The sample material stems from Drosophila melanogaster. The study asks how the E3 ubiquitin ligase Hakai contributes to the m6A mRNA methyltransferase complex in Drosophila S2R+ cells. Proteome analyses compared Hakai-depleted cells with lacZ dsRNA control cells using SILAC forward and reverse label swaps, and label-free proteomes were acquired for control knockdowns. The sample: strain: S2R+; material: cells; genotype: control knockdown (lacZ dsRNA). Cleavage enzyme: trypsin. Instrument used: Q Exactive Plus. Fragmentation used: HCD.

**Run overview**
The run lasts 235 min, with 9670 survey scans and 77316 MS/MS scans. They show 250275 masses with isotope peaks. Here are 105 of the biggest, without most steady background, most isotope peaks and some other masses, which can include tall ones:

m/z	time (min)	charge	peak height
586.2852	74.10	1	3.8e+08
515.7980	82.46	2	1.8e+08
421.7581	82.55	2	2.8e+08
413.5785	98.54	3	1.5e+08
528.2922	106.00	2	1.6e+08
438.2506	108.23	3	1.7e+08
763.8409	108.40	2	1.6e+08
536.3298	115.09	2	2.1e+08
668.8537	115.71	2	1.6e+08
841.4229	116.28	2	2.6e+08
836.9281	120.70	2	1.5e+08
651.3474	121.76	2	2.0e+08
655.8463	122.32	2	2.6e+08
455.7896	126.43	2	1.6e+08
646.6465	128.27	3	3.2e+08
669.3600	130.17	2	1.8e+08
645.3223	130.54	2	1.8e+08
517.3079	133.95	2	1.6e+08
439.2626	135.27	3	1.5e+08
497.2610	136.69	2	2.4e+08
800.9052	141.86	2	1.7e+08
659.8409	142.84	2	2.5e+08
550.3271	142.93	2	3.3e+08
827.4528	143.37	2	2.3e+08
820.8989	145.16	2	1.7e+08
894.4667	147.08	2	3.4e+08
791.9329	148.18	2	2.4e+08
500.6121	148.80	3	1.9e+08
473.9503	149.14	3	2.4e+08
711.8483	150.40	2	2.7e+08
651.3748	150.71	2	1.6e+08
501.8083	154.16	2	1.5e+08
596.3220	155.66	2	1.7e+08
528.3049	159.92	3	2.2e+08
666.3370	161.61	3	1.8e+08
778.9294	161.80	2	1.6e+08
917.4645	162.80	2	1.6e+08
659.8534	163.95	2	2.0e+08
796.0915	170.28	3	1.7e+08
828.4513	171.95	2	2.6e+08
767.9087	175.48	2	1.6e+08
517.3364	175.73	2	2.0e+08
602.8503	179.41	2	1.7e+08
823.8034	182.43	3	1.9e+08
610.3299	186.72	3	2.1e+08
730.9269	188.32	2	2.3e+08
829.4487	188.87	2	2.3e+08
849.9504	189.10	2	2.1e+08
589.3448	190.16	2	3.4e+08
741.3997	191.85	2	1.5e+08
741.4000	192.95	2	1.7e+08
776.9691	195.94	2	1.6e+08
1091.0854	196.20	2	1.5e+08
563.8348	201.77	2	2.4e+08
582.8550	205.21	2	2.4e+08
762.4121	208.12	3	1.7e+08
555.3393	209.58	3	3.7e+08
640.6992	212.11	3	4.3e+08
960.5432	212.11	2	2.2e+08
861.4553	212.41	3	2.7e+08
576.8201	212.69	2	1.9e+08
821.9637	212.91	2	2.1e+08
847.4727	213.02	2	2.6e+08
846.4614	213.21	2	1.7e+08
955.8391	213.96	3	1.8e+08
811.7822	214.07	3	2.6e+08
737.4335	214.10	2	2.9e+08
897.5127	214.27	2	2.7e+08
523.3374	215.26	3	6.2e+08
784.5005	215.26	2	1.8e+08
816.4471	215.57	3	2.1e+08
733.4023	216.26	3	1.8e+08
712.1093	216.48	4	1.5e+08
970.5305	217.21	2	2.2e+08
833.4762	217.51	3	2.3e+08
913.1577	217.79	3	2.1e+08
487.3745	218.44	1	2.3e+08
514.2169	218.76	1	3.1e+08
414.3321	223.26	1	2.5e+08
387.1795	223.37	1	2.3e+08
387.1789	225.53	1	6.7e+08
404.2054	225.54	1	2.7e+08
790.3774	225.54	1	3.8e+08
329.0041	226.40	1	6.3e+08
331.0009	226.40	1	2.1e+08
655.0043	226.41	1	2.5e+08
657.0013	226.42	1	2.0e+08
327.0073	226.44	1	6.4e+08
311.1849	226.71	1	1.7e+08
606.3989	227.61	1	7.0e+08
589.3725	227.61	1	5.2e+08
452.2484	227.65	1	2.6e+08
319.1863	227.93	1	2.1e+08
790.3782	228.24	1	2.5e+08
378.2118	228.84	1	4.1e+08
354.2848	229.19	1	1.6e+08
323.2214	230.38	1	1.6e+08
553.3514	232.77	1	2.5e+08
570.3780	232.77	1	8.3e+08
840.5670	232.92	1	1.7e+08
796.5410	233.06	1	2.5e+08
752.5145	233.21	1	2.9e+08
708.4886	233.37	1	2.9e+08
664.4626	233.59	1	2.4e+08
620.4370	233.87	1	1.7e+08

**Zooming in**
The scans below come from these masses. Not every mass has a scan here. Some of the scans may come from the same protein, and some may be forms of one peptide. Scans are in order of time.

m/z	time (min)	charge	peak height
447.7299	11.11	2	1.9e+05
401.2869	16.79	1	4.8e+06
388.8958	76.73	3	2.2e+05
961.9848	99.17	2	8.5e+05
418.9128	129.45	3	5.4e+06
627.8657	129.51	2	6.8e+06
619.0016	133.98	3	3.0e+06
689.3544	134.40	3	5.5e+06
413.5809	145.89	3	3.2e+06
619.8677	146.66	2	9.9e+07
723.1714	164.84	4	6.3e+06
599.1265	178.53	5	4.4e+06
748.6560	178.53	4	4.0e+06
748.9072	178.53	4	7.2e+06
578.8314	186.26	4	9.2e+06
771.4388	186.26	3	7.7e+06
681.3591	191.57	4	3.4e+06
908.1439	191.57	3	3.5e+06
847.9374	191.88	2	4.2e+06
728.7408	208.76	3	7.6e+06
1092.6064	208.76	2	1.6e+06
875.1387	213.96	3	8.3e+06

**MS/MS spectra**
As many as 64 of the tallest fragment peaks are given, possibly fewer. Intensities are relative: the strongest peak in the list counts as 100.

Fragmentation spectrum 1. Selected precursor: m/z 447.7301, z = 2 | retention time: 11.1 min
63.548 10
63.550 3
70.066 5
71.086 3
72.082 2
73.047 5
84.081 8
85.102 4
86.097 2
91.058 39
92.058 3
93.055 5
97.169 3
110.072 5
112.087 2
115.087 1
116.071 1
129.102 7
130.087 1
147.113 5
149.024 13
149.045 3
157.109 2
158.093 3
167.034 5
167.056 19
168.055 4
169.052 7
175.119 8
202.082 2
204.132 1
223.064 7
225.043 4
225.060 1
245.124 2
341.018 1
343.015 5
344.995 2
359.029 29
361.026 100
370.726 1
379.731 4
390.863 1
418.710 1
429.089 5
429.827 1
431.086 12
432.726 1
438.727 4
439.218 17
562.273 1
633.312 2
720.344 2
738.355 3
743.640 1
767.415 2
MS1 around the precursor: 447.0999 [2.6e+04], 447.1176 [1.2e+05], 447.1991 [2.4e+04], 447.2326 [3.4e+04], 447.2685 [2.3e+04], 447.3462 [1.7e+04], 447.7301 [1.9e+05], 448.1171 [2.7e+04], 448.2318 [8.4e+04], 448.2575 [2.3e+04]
Sequence: RGNYAASR 75%
Source protein: Putative ATP-dependent RNA helicase DHX57 (Dmel\CG1582, Q9VZ55), if the peptide is right
Identified fragments:
y1 175.12
y7 738.36
b5 562.27
b6 633.31
b7 720.34
y1-H2O 157.11
y1-NH3 158.09
y2-NH3 245.12
prec-H2O^2 438.73
prec-NH3^2 439.22
imm R-NH3 112.09

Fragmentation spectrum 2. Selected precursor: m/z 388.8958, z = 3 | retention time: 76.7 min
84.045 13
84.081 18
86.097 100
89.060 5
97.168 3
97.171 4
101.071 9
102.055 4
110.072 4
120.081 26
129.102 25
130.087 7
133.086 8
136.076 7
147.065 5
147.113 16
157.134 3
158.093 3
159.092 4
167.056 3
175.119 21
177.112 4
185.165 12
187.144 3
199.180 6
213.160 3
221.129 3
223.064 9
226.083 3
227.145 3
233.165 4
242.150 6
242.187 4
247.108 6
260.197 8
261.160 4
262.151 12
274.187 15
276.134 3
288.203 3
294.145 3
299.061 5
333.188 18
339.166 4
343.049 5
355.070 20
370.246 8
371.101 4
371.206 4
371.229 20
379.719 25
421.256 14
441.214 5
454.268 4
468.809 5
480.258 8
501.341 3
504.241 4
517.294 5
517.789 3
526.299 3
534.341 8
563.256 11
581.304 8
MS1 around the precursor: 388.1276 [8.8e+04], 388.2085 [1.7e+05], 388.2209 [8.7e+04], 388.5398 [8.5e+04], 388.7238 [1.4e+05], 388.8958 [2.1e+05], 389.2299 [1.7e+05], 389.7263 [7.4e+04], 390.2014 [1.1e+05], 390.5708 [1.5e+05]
Sequence: IKTLQTFASR 99%
Source protein: Putative ATP-dependent RNA helicase DHX57 (Dmel\CG1582, Q9VZ55)
Identified fragments:
y1 175.12
y2 262.15
y3 333.19
y4 480.26
y5 581.30
y9^2 526.30
b2 242.19
y1-NH3 158.09
y9-H2O^2 517.29
y9-NH3^2 517.79
imm Q-NH3 84.05
imm K-NH3 84.08
imm L/I 86.10
imm Q 101.07
imm F 120.08

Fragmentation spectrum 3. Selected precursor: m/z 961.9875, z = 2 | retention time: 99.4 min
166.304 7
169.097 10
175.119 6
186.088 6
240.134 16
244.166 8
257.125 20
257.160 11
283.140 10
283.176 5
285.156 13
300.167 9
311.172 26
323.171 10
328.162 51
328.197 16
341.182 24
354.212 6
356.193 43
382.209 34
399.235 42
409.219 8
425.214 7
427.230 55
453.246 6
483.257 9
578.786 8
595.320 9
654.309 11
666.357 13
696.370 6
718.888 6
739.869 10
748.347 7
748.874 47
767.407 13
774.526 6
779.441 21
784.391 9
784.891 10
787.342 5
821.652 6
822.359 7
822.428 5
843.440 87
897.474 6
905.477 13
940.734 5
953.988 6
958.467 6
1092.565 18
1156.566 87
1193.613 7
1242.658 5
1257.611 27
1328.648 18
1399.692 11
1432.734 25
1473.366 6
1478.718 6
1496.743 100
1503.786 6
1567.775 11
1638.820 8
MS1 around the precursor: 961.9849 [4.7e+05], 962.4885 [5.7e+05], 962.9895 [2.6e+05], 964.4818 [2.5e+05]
Sequence: GGAVAAPAATPTDPGQLGM[+15.9949]PK 99%
Source protein: Zinc finger protein ush (ush, Q9VPQ6)
Identified fragments:
y2 244.17
y8 843.44
y9 958.47
y11 1156.57
y11^2 578.79
y12 1257.61
y13 1328.65
y14 1399.69
y15 1496.74
y15^2 748.87
y16 1567.78
y16^2 784.39
y17 1638.82
b3 186.09
b4 285.16
b5 356.19
b6 427.23
b8 595.32
b9 666.36
b10 767.41
y8-CH4SO 779.44
y11-CH4SO 1092.57
y12-CH4SO 1193.61
y15-CH4SO 1432.73
y15-H2O^2 739.87
y16-CH4SO 1503.79
b6-H2O 409.22
a4 257.16
a5 328.20
a6 399.24
internal AP 169.10
internal AAP 240.13
internal PGQ 283.14
internal AAPA 311.17
internal PAAT 341.18
internal PGQLG 453.25
y16^2 iso1 784.89

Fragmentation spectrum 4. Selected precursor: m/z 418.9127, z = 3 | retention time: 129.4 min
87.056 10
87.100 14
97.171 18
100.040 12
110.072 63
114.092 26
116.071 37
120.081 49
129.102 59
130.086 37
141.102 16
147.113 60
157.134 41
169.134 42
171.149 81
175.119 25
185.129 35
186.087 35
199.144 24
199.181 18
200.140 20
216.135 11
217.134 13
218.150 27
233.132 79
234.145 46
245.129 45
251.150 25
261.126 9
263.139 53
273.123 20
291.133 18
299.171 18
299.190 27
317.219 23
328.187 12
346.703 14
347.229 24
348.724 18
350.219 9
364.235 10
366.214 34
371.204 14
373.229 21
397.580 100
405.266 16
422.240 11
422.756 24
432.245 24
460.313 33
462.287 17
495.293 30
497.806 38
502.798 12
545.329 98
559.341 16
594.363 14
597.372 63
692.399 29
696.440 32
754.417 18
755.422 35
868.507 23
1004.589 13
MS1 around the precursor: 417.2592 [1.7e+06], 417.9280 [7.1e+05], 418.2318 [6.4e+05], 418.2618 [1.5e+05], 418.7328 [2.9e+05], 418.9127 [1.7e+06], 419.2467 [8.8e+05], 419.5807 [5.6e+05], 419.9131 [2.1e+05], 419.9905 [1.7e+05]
Sequence: M[+15.9949]IANIVHLISK 99%
Source protein: Putative ATP-dependent RNA helicase DHX57 (Dmel\CG1582, Q9VZ55)
Identified fragments:
y1 147.11
y2 234.15
y3 347.23
y4 460.31
y5 597.37
y5^2 299.19
y6 696.44
y6^2 348.72
y7^2 405.27
y8^2 462.29
y9^2 497.81
b2 261.13
y1-H2O 129.10
y1-NH3 130.09
y2-H2O 216.14
b5-CH4SO 495.29
b6-CH4SO 594.36
a2 233.13
prec-CH4SO^3 397.58
internal IAN 299.17
internal IVH 350.22
internal HLI 364.24
imm N 87.06
imm H 110.07

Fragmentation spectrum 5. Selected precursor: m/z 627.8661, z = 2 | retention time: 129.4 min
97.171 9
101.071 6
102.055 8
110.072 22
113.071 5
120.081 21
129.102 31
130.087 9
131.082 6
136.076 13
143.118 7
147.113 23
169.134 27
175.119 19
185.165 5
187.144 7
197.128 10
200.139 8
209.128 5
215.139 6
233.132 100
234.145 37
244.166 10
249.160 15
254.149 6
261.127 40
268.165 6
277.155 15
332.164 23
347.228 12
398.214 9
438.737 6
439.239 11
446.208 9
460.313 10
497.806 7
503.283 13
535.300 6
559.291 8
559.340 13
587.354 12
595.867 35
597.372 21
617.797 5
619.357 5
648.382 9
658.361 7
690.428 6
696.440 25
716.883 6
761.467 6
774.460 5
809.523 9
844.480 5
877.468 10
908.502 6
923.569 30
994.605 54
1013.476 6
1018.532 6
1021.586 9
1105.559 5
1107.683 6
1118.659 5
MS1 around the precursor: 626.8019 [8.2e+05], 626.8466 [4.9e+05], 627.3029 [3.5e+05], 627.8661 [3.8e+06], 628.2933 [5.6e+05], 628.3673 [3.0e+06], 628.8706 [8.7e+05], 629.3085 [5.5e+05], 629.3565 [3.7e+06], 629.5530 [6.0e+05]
Same neutral mass as scan 4, in a different charge state and at about the same time. Recurring here: that scan's b2, y1, y2, y3, y4, y5, y6 and y9^2.
Sequence: M[+15.9949]IANIVHLISK 99%
Source protein: Putative ATP-dependent RNA helicase DHX57 (Dmel\CG1582, Q9VZ55)
Identified fragments:
y1 147.11
y2 234.15
y3 347.23
y4 460.31
y5 597.37
y6 696.44
y7 809.52
y8 923.57
y9 994.61
y9^2 497.81
y10 1107.68
b2 261.13
b3 332.16
b4 446.21
b5 559.29
b6 658.36
b7^2 398.21
b8 908.50
b9 1021.59
y1-H2O 129.10
y1-NH3 130.09
b2-CH4SO 197.13
b3-CH4SO 268.17
a2 233.13
prec-CH4SO^2 595.87
prec-NH3^2 619.36
imm H 110.07

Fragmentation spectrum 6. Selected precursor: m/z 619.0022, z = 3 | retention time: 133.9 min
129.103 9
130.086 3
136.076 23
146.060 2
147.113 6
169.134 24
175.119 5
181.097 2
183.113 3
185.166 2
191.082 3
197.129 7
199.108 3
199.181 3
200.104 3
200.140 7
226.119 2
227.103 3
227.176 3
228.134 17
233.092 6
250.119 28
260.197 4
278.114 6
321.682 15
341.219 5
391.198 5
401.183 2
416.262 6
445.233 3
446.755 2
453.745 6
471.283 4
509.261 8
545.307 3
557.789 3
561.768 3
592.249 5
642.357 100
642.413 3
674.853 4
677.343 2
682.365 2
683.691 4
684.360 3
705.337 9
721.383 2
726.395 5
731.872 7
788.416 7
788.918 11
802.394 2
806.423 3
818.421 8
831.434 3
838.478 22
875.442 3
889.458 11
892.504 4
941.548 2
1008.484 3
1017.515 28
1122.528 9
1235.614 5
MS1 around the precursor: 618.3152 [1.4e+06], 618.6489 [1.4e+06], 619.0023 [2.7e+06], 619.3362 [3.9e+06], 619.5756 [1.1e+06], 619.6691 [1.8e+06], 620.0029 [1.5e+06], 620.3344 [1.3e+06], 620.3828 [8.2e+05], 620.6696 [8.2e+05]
Sequence: YQYHILAQPVPEIQR 99%
Source protein: Putative ATP-dependent RNA helicase DHX57 (Dmel\CG1582, Q9VZ55)
Identified fragments:
y1 175.12
y3 416.26
y4 545.31
y5 642.36
y5^2 321.68
y7 838.48
b4 592.25
b5 705.34
b6 818.42
b7 889.46
b7^2 445.23
b8 1017.52
b8^2 509.26
b9^2 557.79
a5 677.34
internal PV-CO 169.13
internal PV 197.13
internal PE-CO 199.11
internal IL-CO 199.18
internal AQ 200.10
internal QP 226.12
internal PE 227.10
internal IL 227.18
imm Y 136.08
Probably mixed in: NYLNILNDSSSKDELK (3+), giving y1 147.11, y2 260.20, b2 278.11, b3 391.20, y7 806.42, y9 1008.48, y10 1122.53, y11 1235.61

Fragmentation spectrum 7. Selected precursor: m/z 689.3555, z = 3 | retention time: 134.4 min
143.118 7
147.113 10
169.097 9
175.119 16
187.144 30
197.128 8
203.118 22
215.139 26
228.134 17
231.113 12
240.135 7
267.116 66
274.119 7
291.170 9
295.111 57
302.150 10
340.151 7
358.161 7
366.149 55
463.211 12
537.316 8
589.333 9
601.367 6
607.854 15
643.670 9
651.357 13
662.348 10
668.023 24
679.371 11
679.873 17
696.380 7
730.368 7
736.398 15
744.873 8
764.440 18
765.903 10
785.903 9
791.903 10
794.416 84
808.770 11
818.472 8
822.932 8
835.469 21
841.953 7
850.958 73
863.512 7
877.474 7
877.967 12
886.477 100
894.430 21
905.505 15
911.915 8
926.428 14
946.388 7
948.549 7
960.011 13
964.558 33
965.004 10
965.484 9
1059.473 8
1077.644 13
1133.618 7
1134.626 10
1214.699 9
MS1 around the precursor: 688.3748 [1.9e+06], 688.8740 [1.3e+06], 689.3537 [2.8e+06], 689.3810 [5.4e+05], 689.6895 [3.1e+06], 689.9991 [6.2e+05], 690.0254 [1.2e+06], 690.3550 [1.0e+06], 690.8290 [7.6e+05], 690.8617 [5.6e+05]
Sequence: M[+15.9949]FALGNSDHLTVLNAYRK 99%
Source protein: Putative ATP-dependent RNA helicase DHX57 (Dmel\CG1582, Q9VZ55)
Identified fragments:
y1 147.11
y4 537.32
y5 651.36
y6 764.44
y7 863.51
y8 964.56
y9 1077.64
y10 1214.70
y10^2 607.85
y13^2 765.90
y14^2 794.42
y15^2 850.96
y16^2 886.48
y17^2 960.01
b2 295.11
b3 366.15
y14-NH3^2 785.90
y15-H2O^2 841.95
y16-H2O^2 877.47
y16-NH3^2 877.97
b2-CH4SO 231.11
b3-CH4SO 302.15
a2 267.12
prec-CH4SO^3 668.02
internal LT-CO 187.14
internal LT-H2O 197.13
internal LT 215.14
internal LN 228.13
Probably mixed in: VSAGNIVFSINQK (2+), giving y5 589.33, y6 736.40, y7 835.47, y8 948.55

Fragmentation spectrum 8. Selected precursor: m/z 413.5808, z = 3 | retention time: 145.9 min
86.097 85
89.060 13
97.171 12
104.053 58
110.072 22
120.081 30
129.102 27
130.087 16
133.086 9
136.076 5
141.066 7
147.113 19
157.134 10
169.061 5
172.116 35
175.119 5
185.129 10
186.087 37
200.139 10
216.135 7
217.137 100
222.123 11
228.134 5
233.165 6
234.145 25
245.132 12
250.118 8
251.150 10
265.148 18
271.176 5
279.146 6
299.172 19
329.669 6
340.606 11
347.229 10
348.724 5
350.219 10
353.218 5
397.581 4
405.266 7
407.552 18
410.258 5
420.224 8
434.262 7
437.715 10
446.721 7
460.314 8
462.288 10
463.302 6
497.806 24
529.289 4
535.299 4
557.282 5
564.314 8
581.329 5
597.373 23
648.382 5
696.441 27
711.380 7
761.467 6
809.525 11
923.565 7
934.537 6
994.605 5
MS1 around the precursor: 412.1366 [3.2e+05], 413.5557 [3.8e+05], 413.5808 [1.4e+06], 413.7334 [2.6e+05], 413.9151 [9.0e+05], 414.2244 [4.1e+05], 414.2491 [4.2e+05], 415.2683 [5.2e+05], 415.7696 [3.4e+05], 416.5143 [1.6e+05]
Relative to scan 4, this peptide measures about 16.00 Da lighter. Recurring here: scan 4's y3, y4, y5, y6, y6^2, y7^2, y8^2 and y9^2. Shifted by that mass: scan 4's b2 to 245.13.
Sequence: MIANIVHLISK 99%
Source protein: Putative ATP-dependent RNA helicase DHX57 (Dmel\CG1582, Q9VZ55)
Identified fragments:
y1 147.11
y2 234.15
y3 347.23
y4 460.31
y5 597.37
y6 696.44
y6^2 348.72
y7 809.53
y7^2 405.27
y8 923.57
y8^2 462.29
y9 994.61
y9^2 497.81
b2 245.13
y1-H2O 129.10
y1-NH3 130.09
y2-H2O 216.14
a2 217.14
internal IA-CO 157.13
internal IA 185.13
internal AN 186.09
internal NI-CO 200.14
internal NI 228.13
internal HL 251.15
internal IAN 299.17
internal IVH 350.22
internal IVHL 463.30
imm L/I 86.10
imm M 104.05
imm H 110.07

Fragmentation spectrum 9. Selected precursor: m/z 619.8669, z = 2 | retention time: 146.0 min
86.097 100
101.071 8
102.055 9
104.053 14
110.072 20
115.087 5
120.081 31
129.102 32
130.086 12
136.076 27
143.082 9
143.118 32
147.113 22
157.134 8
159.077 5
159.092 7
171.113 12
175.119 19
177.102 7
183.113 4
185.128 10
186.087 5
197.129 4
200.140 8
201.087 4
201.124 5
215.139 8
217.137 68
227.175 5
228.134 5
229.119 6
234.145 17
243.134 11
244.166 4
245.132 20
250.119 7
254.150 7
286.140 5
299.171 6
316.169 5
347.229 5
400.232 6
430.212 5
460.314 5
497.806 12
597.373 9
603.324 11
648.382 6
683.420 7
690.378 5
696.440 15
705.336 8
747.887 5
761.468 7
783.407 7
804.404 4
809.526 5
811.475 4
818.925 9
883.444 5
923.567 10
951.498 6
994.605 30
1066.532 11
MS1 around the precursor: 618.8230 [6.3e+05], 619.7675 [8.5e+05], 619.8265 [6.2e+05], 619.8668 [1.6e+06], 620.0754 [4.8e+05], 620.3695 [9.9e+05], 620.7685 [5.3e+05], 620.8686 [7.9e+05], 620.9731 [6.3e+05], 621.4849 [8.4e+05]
The same neutral mass as scan 8, at another charge and at about the same time. Shared peaks include scan 8's y3, y4, y5, y6, y7, y8, y9 and y9^2.
Sequence: MIANIVHLISK 99%
Source protein: Putative ATP-dependent RNA helicase DHX57 (Dmel\CG1582, Q9VZ55)
Identified fragments:
y1 147.11
y2 234.15
y3 347.23
y4 460.31
y5 597.37
y6 696.44
y7 809.53
y8 923.57
y9 994.61
y9^2 497.81
b2 245.13
b3 316.17
b4 430.21
y1-H2O 129.10
y1-NH3 130.09
a2 217.14
internal IA-CO 157.13
internal IS-H2O 183.11
internal IA 185.13
internal AN 186.09
internal NI-CO 200.14
internal IS 201.12
internal LI 227.18
internal NI 228.13
internal IAN 299.17
imm L/I 86.10
imm M 104.05
imm H 110.07

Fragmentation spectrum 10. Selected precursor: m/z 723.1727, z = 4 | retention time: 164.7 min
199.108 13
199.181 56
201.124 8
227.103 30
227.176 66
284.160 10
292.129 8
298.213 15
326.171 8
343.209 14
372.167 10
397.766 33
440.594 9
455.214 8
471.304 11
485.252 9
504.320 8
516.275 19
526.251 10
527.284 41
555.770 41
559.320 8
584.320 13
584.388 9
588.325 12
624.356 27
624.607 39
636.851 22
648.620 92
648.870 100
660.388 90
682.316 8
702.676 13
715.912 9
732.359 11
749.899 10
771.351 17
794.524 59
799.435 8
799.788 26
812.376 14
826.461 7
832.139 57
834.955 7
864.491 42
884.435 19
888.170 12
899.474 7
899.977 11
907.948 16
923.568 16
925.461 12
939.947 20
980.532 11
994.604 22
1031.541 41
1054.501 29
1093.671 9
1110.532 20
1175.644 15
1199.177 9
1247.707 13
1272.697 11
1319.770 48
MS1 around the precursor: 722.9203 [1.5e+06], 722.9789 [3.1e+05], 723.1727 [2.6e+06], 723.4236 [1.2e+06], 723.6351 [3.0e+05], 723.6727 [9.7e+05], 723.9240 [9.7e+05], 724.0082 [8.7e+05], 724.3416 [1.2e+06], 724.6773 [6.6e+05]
Sequence: LLAPPPLVKPDTQAQPEVAEPLLKPAR selected as M+1 99%
Source protein: Zinc finger protein ush (ush, Q9VPQ6)
Identified fragments:
y3 343.21
y4 471.30
y5 584.39
y7 794.52
y7^2 397.77
y8 923.57
y9 994.60
y10 1093.67
y12 1319.77
y12^2 660.39
y12^3 440.59
y18^2 980.53
y22^2 1199.18
y22^3 799.79
y23^2 1247.71
y23^3 832.14
y24^3 864.49
y24^4 648.62
y25^3 888.17
b2 227.18
b3 298.21
a2 199.18
internal PE-CO 199.11
internal PE 227.10
internal PEV 326.17
internal PPPLV 504.32
internal PEVAE 526.25
y24^4 iso1 648.87

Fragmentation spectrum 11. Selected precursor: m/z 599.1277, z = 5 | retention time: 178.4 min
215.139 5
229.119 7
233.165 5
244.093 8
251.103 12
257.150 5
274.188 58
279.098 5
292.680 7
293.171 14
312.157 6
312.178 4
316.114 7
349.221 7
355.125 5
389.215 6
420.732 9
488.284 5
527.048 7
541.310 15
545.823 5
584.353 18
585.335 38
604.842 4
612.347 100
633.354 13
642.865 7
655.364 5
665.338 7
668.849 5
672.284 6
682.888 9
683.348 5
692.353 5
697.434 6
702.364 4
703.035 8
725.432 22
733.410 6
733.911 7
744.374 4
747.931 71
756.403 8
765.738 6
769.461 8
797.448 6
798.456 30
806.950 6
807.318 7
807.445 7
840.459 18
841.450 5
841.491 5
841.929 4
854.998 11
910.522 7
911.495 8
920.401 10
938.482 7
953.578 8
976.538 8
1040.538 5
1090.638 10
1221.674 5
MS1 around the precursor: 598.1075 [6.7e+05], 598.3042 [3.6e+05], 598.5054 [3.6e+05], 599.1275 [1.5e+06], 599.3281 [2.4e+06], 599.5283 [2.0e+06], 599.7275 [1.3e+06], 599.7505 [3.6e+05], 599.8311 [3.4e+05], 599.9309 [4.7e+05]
Sequence: LRDVGALDAEDQLTPLGHHLAALPVDVR 99%
Source protein: Putative ATP-dependent RNA helicase DHX57 (Dmel\CG1582, Q9VZ55)
Identified fragments:
y2 274.19
y3 389.22
y4 488.28
y5 585.34
y5^2 293.17
y7 769.46
y9 953.58
y10 1090.64
y10^2 545.82
y12^2 642.87
y14^2 747.93
y15^2 798.46
y16^2 855.00
y18^2 976.54
y21^3 756.40
b5 541.31
b6 612.35
b7 725.43
b8 840.46
b8^2 420.73
b9 911.50
b10 1040.54
y17-NH3^2 910.52
a6 584.35
a7 697.43
internal LT 215.14
internal LD 229.12
internal DQ 244.09
internal PVD 312.16
internal DAE 316.11
internal PLGHHL 655.36

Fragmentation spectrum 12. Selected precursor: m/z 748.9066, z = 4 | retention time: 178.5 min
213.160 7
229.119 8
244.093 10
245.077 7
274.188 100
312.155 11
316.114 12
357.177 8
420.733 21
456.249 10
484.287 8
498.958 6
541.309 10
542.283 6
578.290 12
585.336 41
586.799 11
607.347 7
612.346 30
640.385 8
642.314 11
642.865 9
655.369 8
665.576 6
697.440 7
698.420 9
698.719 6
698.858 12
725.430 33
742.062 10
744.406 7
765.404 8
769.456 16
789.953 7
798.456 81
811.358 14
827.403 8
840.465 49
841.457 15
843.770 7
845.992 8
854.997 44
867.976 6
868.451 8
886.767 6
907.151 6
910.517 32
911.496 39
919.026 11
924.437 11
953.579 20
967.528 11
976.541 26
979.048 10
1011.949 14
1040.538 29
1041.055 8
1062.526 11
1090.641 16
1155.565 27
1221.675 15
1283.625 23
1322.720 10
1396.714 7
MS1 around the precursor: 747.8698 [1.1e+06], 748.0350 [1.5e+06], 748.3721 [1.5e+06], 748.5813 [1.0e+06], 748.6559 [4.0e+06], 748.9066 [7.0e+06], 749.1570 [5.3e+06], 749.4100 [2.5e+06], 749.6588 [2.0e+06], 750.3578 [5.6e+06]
Sequence: LRDVGALDAEDQLTPLGHHLAALPVDVR selected as M+1 99%
Source protein: Putative ATP-dependent RNA helicase DHX57 (Dmel\CG1582, Q9VZ55)
Identified fragments:
y2 274.19
y5 585.34
y6 698.42
y7 769.46
y9 953.58
y10 1090.64
y12^2 642.87
y14^3 498.96
y15^2 798.46
y16^2 855.00
y17^2 919.03
y18^2 976.54
y19^2 1041.06
b4 484.29
b5 541.31
b6 612.35
b7 725.43
b8 840.47
b8^2 420.73
b9 911.50
b9^2 456.25
b10 1040.54
b11 1155.57
b11^2 578.29
b12 1283.63
b12^2 642.31
b13 1396.71
b13^2 698.86
b22^3 765.40
y16-H2O^2 845.99
y17-NH3^2 910.52
y18-H2O^2 967.53
a7 697.44
prec-NH3^4 744.41
internal LD 229.12
internal DQ 244.09
internal ED 245.08
internal PVD 312.16
internal DAE 316.11
internal DQL 357.18
internal PLGHH 542.28
internal PLGHHL 655.37

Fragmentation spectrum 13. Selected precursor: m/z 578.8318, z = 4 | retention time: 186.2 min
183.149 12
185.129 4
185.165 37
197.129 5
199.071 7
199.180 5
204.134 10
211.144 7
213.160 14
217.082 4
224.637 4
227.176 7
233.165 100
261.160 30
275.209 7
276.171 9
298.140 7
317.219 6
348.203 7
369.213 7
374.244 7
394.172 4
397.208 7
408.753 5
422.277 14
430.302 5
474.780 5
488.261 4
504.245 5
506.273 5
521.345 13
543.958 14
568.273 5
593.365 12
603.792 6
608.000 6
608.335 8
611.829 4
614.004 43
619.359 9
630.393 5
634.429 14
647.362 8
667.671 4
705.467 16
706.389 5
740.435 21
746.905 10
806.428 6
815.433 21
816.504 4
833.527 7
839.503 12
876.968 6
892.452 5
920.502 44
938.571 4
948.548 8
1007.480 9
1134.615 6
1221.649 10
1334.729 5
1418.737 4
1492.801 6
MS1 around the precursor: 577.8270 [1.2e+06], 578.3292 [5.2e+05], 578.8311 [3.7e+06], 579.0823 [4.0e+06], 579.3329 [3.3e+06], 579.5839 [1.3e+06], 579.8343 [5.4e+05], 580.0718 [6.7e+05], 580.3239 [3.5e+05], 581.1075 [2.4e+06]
Sequence: FILVPLHSALSGEDQALVFKK 99%
Source protein: Putative ATP-dependent RNA helicase DHX57 (Dmel\CG1582, Q9VZ55)
Identified fragments:
y2 275.21
y3 422.28
y4 521.35
y5 634.43
y6 705.47
y7 833.53
y8 948.55
y8^2 474.78
y10 1134.62
y11 1221.65
y12 1334.73
y14 1492.80
y14^2 746.91
y15^2 815.43
y15^3 543.96
y17^2 920.50
y17^3 614.00
b2 261.16
b3 374.24
y7-NH3 816.50
y7-NH3^2 408.75
y15-H2O^2 806.43
a2 233.17
internal PL-CO 183.15
internal AL 185.13
internal LV-CO 185.17
internal VP 197.13
internal IL-CO 199.18
internal PL 211.14
internal LV 213.16
internal IL 227.18
internal FK 276.17
internal PLH 348.20
internal PLHSA 506.27
internal PLHSAL 619.36
Probably mixed in: ESVVFYLIGK (2+), giving y2 204.13, b2 217.08, y3 317.22, y4 430.30, y5 593.37, y6 740.44, y7 839.50, y8 938.57

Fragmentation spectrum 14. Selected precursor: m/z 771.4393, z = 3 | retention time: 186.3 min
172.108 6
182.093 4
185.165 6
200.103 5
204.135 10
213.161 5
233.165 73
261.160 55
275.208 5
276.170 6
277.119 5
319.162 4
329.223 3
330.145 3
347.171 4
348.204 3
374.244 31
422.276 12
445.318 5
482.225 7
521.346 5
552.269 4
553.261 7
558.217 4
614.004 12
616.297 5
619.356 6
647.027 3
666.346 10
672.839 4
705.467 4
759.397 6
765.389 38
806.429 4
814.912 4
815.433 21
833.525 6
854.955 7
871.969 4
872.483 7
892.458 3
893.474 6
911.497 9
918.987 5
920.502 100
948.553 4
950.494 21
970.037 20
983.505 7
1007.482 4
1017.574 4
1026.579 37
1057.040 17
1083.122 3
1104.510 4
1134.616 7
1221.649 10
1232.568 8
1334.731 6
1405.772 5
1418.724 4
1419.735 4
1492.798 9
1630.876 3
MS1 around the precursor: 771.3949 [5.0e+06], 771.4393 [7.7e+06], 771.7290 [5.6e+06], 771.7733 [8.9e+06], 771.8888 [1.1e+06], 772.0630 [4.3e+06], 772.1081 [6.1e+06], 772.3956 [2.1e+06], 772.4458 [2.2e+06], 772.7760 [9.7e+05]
The same neutral mass as scan 13, in a different charge state and at about the same time. The peaks in common include scan 13's y7, y8, y10, y11, y12, y14, y15^2 and y17^2.
Sequence: FILVPLHSALSGEDQALVFKK 99%
Source protein: Putative ATP-dependent RNA helicase DHX57 (Dmel\CG1582, Q9VZ55)
Identified fragments:
y2 275.21
y3 422.28
y4 521.35
y6 705.47
y7 833.53
y8 948.55
y10 1134.62
y11 1221.65
y12 1334.73
y13 1405.77
y14 1492.80
y15^2 815.43
y16^2 871.97
y17^2 920.50
y18^2 970.04
y18^3 647.03
y19^2 1026.58
y20^2 1083.12
b2 261.16
b3 374.24
y15-H2O^2 806.43
y17-H2O^2 911.50
y19-H2O^2 1017.57
a2 233.17
internal LV-CO 185.17
internal LV 213.16
internal FK 276.17
internal PLH 348.20
internal PLHSAL 619.36
Probably mixed in: QAFEQFRVDQLGGAVLAYDGK (3+), giving b2 200.10, y2 204.14, y3 319.16, b3 347.17, y4 482.23, y5 553.26, y6 666.35, y9 893.47, y10 950.49

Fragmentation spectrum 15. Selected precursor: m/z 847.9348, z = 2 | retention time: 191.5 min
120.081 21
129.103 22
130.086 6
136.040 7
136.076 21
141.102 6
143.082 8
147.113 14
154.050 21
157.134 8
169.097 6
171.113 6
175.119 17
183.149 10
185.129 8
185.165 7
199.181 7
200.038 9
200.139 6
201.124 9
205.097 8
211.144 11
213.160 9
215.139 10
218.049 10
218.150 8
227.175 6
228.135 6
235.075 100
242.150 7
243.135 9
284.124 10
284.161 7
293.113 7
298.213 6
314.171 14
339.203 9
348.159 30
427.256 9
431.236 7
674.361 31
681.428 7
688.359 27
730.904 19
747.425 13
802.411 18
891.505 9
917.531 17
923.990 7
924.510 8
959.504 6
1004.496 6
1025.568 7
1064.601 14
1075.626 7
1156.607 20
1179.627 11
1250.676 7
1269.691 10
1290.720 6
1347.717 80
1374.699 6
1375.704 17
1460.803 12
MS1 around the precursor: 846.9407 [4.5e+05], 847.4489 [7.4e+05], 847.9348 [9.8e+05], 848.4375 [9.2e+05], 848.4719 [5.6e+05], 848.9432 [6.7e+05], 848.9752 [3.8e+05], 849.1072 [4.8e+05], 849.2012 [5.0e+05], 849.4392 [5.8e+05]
Sequence: SM[+15.9949]LPADFGLSESLLAK 99%
Source protein: Zinc finger protein ush (ush, Q9VPQ6)
Identified fragments:
y1 147.11
y2 218.15
y7 747.43
y9 917.53
y10 1064.60
y11 1179.63
y13 1347.72
y13^2 674.36
y14 1460.80
y14^2 730.90
b2 235.08
b3 348.16
y1-H2O 129.10
y1-NH3 130.09
y2-H2O 200.14
y2-NH3 201.12
b3-CH4SO 284.16
internal PA-CO 141.10
internal LA-CO 157.13
internal PA 169.10
internal GL 171.11
internal LP-CO 183.15
internal LA 185.13
internal LL-CO 199.18
internal FG 205.10
internal LP 211.14
internal LL 227.18
internal PAD 284.12
internal LLA 298.21
imm F 120.08

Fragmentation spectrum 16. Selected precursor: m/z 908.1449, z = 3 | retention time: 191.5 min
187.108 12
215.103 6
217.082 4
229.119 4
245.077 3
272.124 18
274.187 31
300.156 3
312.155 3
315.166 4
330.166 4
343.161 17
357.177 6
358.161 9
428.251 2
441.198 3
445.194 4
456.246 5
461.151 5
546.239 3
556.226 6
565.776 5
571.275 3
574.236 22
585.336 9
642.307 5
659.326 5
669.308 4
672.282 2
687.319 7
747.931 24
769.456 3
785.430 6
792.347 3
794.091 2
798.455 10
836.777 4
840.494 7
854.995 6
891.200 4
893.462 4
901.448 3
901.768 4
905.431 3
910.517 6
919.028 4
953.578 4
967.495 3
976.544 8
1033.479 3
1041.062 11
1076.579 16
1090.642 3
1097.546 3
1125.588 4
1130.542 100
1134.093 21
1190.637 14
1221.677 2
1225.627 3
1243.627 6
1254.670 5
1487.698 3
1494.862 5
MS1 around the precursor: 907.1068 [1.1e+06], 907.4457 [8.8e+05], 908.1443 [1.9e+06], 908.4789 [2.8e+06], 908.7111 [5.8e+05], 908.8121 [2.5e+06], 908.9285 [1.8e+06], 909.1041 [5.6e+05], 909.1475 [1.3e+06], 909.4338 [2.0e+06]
Relative to scan 11, this peptide measures about 269.19 Da lighter. Recurring here: scan 11's y5, y7, y9, y10, y14^2, y15^2, y16^2 and y18^2. Shifted by that mass: that scan's b5 to 272.12 (b3 here), b6 to 343.16 (b4 here), b7 to 456.25 (b5 here), b8 to 571.28 (b6 here), b9 to 642.31 (b7 here).
Sequence: DVGALDAEDQLTPLGHHLAALPVDVR 99%
Source protein: Putative ATP-dependent RNA helicase DHX57 (Dmel\CG1582, Q9VZ55)
Identified fragments:
y2 274.19
y5 585.34
y7 769.46
y8 840.49
y9 953.58
y10 1090.64
y14 1494.86
y14^2 747.93
y15^2 798.46
y16^2 855.00
y17^2 919.03
y18^2 976.54
y19^2 1041.06
y20^2 1076.58
y21^2 1134.09
y22^2 1190.64
y24^2 1254.67
y24^3 836.78
b2 215.10
b3 272.12
b4 343.16
b5 456.25
b6 571.28
b7 642.31
y17-NH3^2 910.52
y21-NH3^2 1125.59
a2 187.11
a4 315.17
a5 428.25
internal LD 229.12
internal ED 245.08
internal ALD 300.16
internal PVD 312.16
internal DQL 357.18
Probably mixed in: TDIDEIPGALC[+125.0477]GFQGR (2+), giving b2 217.08, b3 330.17, b4 445.19, b5 574.24, b6 687.32, y6 792.35, y7 905.43, y10 1130.54, y11 1243.63, y13 1487.70

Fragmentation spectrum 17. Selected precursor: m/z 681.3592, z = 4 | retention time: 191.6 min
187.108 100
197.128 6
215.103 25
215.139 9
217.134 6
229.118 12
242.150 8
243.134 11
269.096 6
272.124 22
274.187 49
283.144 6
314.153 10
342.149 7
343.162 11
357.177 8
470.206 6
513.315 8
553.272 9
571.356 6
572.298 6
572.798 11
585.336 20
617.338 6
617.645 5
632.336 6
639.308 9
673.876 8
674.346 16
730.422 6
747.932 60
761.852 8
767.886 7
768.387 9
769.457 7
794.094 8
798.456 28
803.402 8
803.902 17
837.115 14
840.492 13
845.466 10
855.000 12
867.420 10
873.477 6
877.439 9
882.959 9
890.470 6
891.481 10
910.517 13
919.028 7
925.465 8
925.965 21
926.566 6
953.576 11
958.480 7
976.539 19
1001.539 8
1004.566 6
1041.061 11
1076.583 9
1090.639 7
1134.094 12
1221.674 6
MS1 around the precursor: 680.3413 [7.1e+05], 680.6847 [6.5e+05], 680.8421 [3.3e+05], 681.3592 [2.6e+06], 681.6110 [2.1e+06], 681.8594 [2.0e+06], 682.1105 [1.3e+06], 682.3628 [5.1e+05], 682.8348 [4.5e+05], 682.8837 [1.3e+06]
The same neutral mass as scan 16, at another charge and at about the same time. The peaks in common include that scan's y14^2, y15^2, y16^2, y17^2, y18^2, y19^2, y20^2 and y21^2.
Sequence: DVGALDAEDQLTPLGHHLAALPVDVR 99%
Source protein: Putative ATP-dependent RNA helicase DHX57 (Dmel\CG1582, Q9VZ55)
Identified fragments:
y2 274.19
y5 585.34
y7 769.46
y8 840.49
y9 953.58
y10 1090.64
y14^2 747.93
y15^2 798.46
y16^2 855.00
y17^2 919.03
y18^2 976.54
y19^2 1041.06
y20^2 1076.58
y21^2 1134.09
y22^3 794.09
b2 215.10
b3 272.12
b4 343.16
y17-NH3^2 910.52
a2 187.11
internal PV 197.13
internal LT 215.14
internal LD 229.12
internal QL 242.15
internal DQL 357.18

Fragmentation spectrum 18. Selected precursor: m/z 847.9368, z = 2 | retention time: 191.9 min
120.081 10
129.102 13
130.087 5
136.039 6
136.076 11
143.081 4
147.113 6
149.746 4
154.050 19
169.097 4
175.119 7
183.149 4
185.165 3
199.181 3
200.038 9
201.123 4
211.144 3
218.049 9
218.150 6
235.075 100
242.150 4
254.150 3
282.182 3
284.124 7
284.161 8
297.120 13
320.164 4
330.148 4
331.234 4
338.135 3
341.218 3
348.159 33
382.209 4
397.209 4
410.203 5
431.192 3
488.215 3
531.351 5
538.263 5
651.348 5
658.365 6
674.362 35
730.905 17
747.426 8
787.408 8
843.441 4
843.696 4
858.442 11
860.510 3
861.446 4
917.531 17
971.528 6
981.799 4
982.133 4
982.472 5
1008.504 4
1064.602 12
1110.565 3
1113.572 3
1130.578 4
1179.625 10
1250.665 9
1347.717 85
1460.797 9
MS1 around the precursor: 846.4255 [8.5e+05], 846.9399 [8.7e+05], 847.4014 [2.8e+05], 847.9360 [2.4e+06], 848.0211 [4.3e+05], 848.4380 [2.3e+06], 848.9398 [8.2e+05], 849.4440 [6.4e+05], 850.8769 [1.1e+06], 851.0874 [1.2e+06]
Same precursor as scan 15 and at about the same time. Recurring here: that scan's y7, y9, y10, y11, y13, y13^2, y14 and y14^2.
Sequence: SM[+15.9949]LPADFGLSESLLAK 99%
Source protein: Zinc finger protein ush (ush, Q9VPQ6)
Identified fragments:
y1 147.11
y2 218.15
y3 331.23
y5 531.35
y7 747.43
y8 860.51
y9 917.53
y10 1064.60
y11 1179.63
y12 1250.67
y13 1347.72
y13^2 674.36
y14 1460.80
y14^2 730.91
b2 235.08
b3 348.16
y1-H2O 129.10
y1-NH3 130.09
y2-NH3 201.12
b3-CH4SO 284.16
b3-H2O 330.15
a3 320.16
internal PA 169.10
internal LP-CO 183.15
internal LP 211.14
internal LPA 282.18
internal PAD 284.12
internal LPAD 397.21
internal PADF 431.19
internal PADFG 488.22
imm F 120.08

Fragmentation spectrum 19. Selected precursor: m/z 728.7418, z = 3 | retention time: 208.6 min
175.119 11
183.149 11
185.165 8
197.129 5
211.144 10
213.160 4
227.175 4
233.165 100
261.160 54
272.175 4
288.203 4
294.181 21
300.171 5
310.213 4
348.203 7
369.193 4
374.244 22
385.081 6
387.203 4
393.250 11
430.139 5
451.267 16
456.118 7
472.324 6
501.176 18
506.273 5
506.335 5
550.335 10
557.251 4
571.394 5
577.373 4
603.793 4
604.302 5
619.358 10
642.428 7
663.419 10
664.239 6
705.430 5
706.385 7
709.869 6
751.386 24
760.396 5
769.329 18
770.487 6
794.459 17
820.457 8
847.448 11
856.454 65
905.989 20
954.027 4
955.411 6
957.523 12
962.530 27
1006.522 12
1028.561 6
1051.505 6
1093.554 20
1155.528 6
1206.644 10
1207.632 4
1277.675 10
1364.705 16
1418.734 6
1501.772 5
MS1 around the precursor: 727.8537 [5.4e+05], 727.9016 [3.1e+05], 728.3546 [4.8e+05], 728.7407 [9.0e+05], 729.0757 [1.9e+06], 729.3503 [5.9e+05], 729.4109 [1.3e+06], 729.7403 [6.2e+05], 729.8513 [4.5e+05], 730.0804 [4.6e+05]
Relative to scan 14, the neutral mass is about 128.09 Da lighter. The peaks in common include that scan's b2 and b3. Moved by the same mass: that scan's y3 to 294.18 (y2 here), y4 to 393.25 (y3 here), y6 to 577.37 (y5 here), y7 to 705.43 (y6 here), y8 to 820.46 (y7 here).
Sequence: FILVPLHSALSGEDQALVFK 99%
Source protein: Putative ATP-dependent RNA helicase DHX57 (Dmel\CG1582, Q9VZ55)
Identified fragments:
y2 294.18
y3 393.25
y3^2 197.13
y4 506.34
y5 577.37
y6 705.43
y7 820.46
y9 1006.52
y10 1093.55
y11 1206.64
y12 1277.68
y13 1364.71
y14 1501.77
y14^2 751.39
y16^2 856.45
y17^2 905.99
y18^2 962.53
b2 261.16
b3 374.24
y16-H2O^2 847.45
a2 233.17
internal PL-CO 183.15
internal LV-CO 185.17
internal PL 211.14
internal LV 213.16
internal IL 227.18
internal LVP 310.21
internal PLH 348.20
internal PLHSA 506.27
internal PLHSAL 619.36

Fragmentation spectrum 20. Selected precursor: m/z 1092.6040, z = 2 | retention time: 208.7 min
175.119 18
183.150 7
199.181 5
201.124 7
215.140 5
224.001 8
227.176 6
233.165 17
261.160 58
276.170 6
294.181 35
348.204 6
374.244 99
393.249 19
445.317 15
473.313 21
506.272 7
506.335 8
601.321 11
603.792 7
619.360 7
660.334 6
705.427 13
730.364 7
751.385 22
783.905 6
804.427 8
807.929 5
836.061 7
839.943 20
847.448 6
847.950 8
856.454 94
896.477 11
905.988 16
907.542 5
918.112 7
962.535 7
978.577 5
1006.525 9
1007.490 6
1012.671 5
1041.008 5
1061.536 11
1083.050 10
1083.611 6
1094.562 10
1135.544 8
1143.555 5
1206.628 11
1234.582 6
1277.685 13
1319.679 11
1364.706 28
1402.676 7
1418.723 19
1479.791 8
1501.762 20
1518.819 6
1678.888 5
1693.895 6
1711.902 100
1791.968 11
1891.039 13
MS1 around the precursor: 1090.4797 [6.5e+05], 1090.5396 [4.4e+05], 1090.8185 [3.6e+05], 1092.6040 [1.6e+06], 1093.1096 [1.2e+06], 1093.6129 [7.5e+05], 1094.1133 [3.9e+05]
Same neutral mass as scan 19, in a different charge state and at about the same time. The peaks in common include that scan's y11, y12, y13, y14, y14^2, y16^2, y17^2 and y18^2.
Sequence: FILVPLHSALSGEDQALVFK 99%
Source protein: Putative ATP-dependent RNA helicase DHX57 (Dmel\CG1582, Q9VZ55)
Identified fragments:
y2 294.18
y3 393.25
y4 506.34
y6 705.43
y9 1006.53
y11 1206.63
y12 1277.69
y13 1364.71
y14 1501.76
y14^2 751.39
y15^2 807.93
y16 1711.90
y16^2 856.45
y17^2 905.99
y18^2 962.54
b2 261.16
b3 374.24
b4 473.31
b8 907.54
b9 978.58
b14 1479.79
b15^2 804.43
b16 1678.89
b16^2 839.94
b17 1791.97
b17^2 896.48
b18 1891.04
y2-H2O 276.17
y16-H2O 1693.90
y16-H2O^2 847.45
y16-NH3^2 847.95
a2 233.17
a4 445.32
prec-H2O^2 1083.61
internal IL-CO 199.18
internal LS 201.12
internal IL 227.18
internal PLH 348.20
internal PLHSA 506.27
internal PLHSAL 619.36

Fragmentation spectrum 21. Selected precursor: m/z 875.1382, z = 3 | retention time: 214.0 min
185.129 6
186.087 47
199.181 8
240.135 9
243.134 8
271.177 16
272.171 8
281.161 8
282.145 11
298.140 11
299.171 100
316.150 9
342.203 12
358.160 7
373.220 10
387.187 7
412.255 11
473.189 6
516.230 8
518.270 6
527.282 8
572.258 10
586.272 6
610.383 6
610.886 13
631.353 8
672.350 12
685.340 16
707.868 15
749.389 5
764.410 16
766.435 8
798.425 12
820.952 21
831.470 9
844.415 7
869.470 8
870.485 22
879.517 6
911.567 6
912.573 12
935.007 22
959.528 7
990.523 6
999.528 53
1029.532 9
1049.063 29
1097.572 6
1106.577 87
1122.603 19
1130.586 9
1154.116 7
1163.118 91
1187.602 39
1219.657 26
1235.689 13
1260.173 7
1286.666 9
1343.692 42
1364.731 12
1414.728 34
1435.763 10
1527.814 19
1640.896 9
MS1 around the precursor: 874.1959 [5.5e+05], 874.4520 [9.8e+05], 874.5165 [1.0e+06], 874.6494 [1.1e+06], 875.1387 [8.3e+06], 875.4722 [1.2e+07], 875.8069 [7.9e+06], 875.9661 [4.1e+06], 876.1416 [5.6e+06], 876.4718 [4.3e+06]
Sequence: NALLDVEEVLLAGVGTGKENVETPR 99%
Source protein: Zinc finger protein ush (ush, Q9VPQ6)
Identified fragments:
y2 272.17
y3 373.22
y7 844.42
y9 1029.53
y10 1130.59
y11 1187.60
y12 1286.67
y13 1343.69
y13^2 672.35
y14 1414.73
y14^2 707.87
y15 1527.81
y15^2 764.41
y16 1640.90
y16^2 820.95
y17^2 870.49
y18^2 935.01
y19^2 999.53
y20^2 1049.06
y21^2 1106.58
y22^2 1163.12
y23^2 1219.66
b2 186.09
b3 299.17
b4 412.26
b5 527.28
y19-H2O^2 990.52
y21-H2O^2 1097.57
y22-H2O^2 1154.12
b3-H2O 281.16
b3-NH3 282.15
a3 271.18
internal AL 185.13
internal LLD 342.20
internal VEE 358.16
internal DVEE 473.19

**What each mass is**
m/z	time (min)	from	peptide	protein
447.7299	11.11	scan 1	RGNYAASR (uncertain)	Putative ATP-dependent RNA helicase DHX57 (Q9VZ55), if the peptide is right
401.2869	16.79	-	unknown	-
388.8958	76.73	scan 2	IKTLQTFASR	Putative ATP-dependent RNA helicase DHX57 (Q9VZ55)
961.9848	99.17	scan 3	GGAVAAPAATPTDPGQLGM[+15.9949]PK	ush
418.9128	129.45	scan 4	M[+15.9949]IANIVHLISK	Putative ATP-dependent RNA helicase DHX57 (Q9VZ55)
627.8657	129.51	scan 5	M[+15.9949]IANIVHLISK	Putative ATP-dependent RNA helicase DHX57 (Q9VZ55)
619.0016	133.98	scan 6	YQYHILAQPVPEIQR	Putative ATP-dependent RNA helicase DHX57 (Q9VZ55)
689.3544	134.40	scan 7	M[+15.9949]FALGNSDHLTVLNAYRK	Putative ATP-dependent RNA helicase DHX57 (Q9VZ55)
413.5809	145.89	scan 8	MIANIVHLISK	Putative ATP-dependent RNA helicase DHX57 (Q9VZ55)
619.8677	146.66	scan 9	MIANIVHLISK	Putative ATP-dependent RNA helicase DHX57 (Q9VZ55)
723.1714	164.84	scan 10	LLAPPPLVKPDTQAQPEVAEPLLKPAR selected as M+1	ush
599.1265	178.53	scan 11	LRDVGALDAEDQLTPLGHHLAALPVDVR	Putative ATP-dependent RNA helicase DHX57 (Q9VZ55)
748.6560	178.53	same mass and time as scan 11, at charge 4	LRDVGALDAEDQLTPLGHHLAALPVDVR	Putative ATP-dependent RNA helicase DHX57 (Q9VZ55)
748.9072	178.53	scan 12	LRDVGALDAEDQLTPLGHHLAALPVDVR selected as M+1	Putative ATP-dependent RNA helicase DHX57 (Q9VZ55)
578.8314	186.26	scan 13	FILVPLHSALSGEDQALVFKK	Putative ATP-dependent RNA helicase DHX57 (Q9VZ55)
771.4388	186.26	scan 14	FILVPLHSALSGEDQALVFKK	Putative ATP-dependent RNA helicase DHX57 (Q9VZ55)
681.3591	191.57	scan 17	DVGALDAEDQLTPLGHHLAALPVDVR	Putative ATP-dependent RNA helicase DHX57 (Q9VZ55)
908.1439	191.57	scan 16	DVGALDAEDQLTPLGHHLAALPVDVR	Putative ATP-dependent RNA helicase DHX57 (Q9VZ55)
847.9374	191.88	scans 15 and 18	SM[+15.9949]LPADFGLSESLLAK	ush
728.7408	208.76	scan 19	FILVPLHSALSGEDQALVFK	Putative ATP-dependent RNA helicase DHX57 (Q9VZ55)
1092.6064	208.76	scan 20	FILVPLHSALSGEDQALVFK	Putative ATP-dependent RNA helicase DHX57 (Q9VZ55)
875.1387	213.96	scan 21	NALLDVEEVLLAGVGTGKENVETPR	ush

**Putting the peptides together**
- Scans 2, 4, 5, 6, 7, 8, 9, 11, 12, 13, 14, 16, 17, 19 and 20: 8 peptides of Putative ATP-dependent RNA helicase DHX57 (Dmel\CG1582, Q9VZ55). These scans cover residues 785-805, 886-900, 910-919, 944-971, 1017-1034 and 1276-1286 of its 1288 residues. Scan 1 may belong here too.
- Scans 3, 10, 15, 18 and 21: 4 peptides of Zinc finger protein ush (ush, Q9VPQ6). These scans cover residues 181-207, 564-588, 649-664 and 823-843 of its 1191 residues.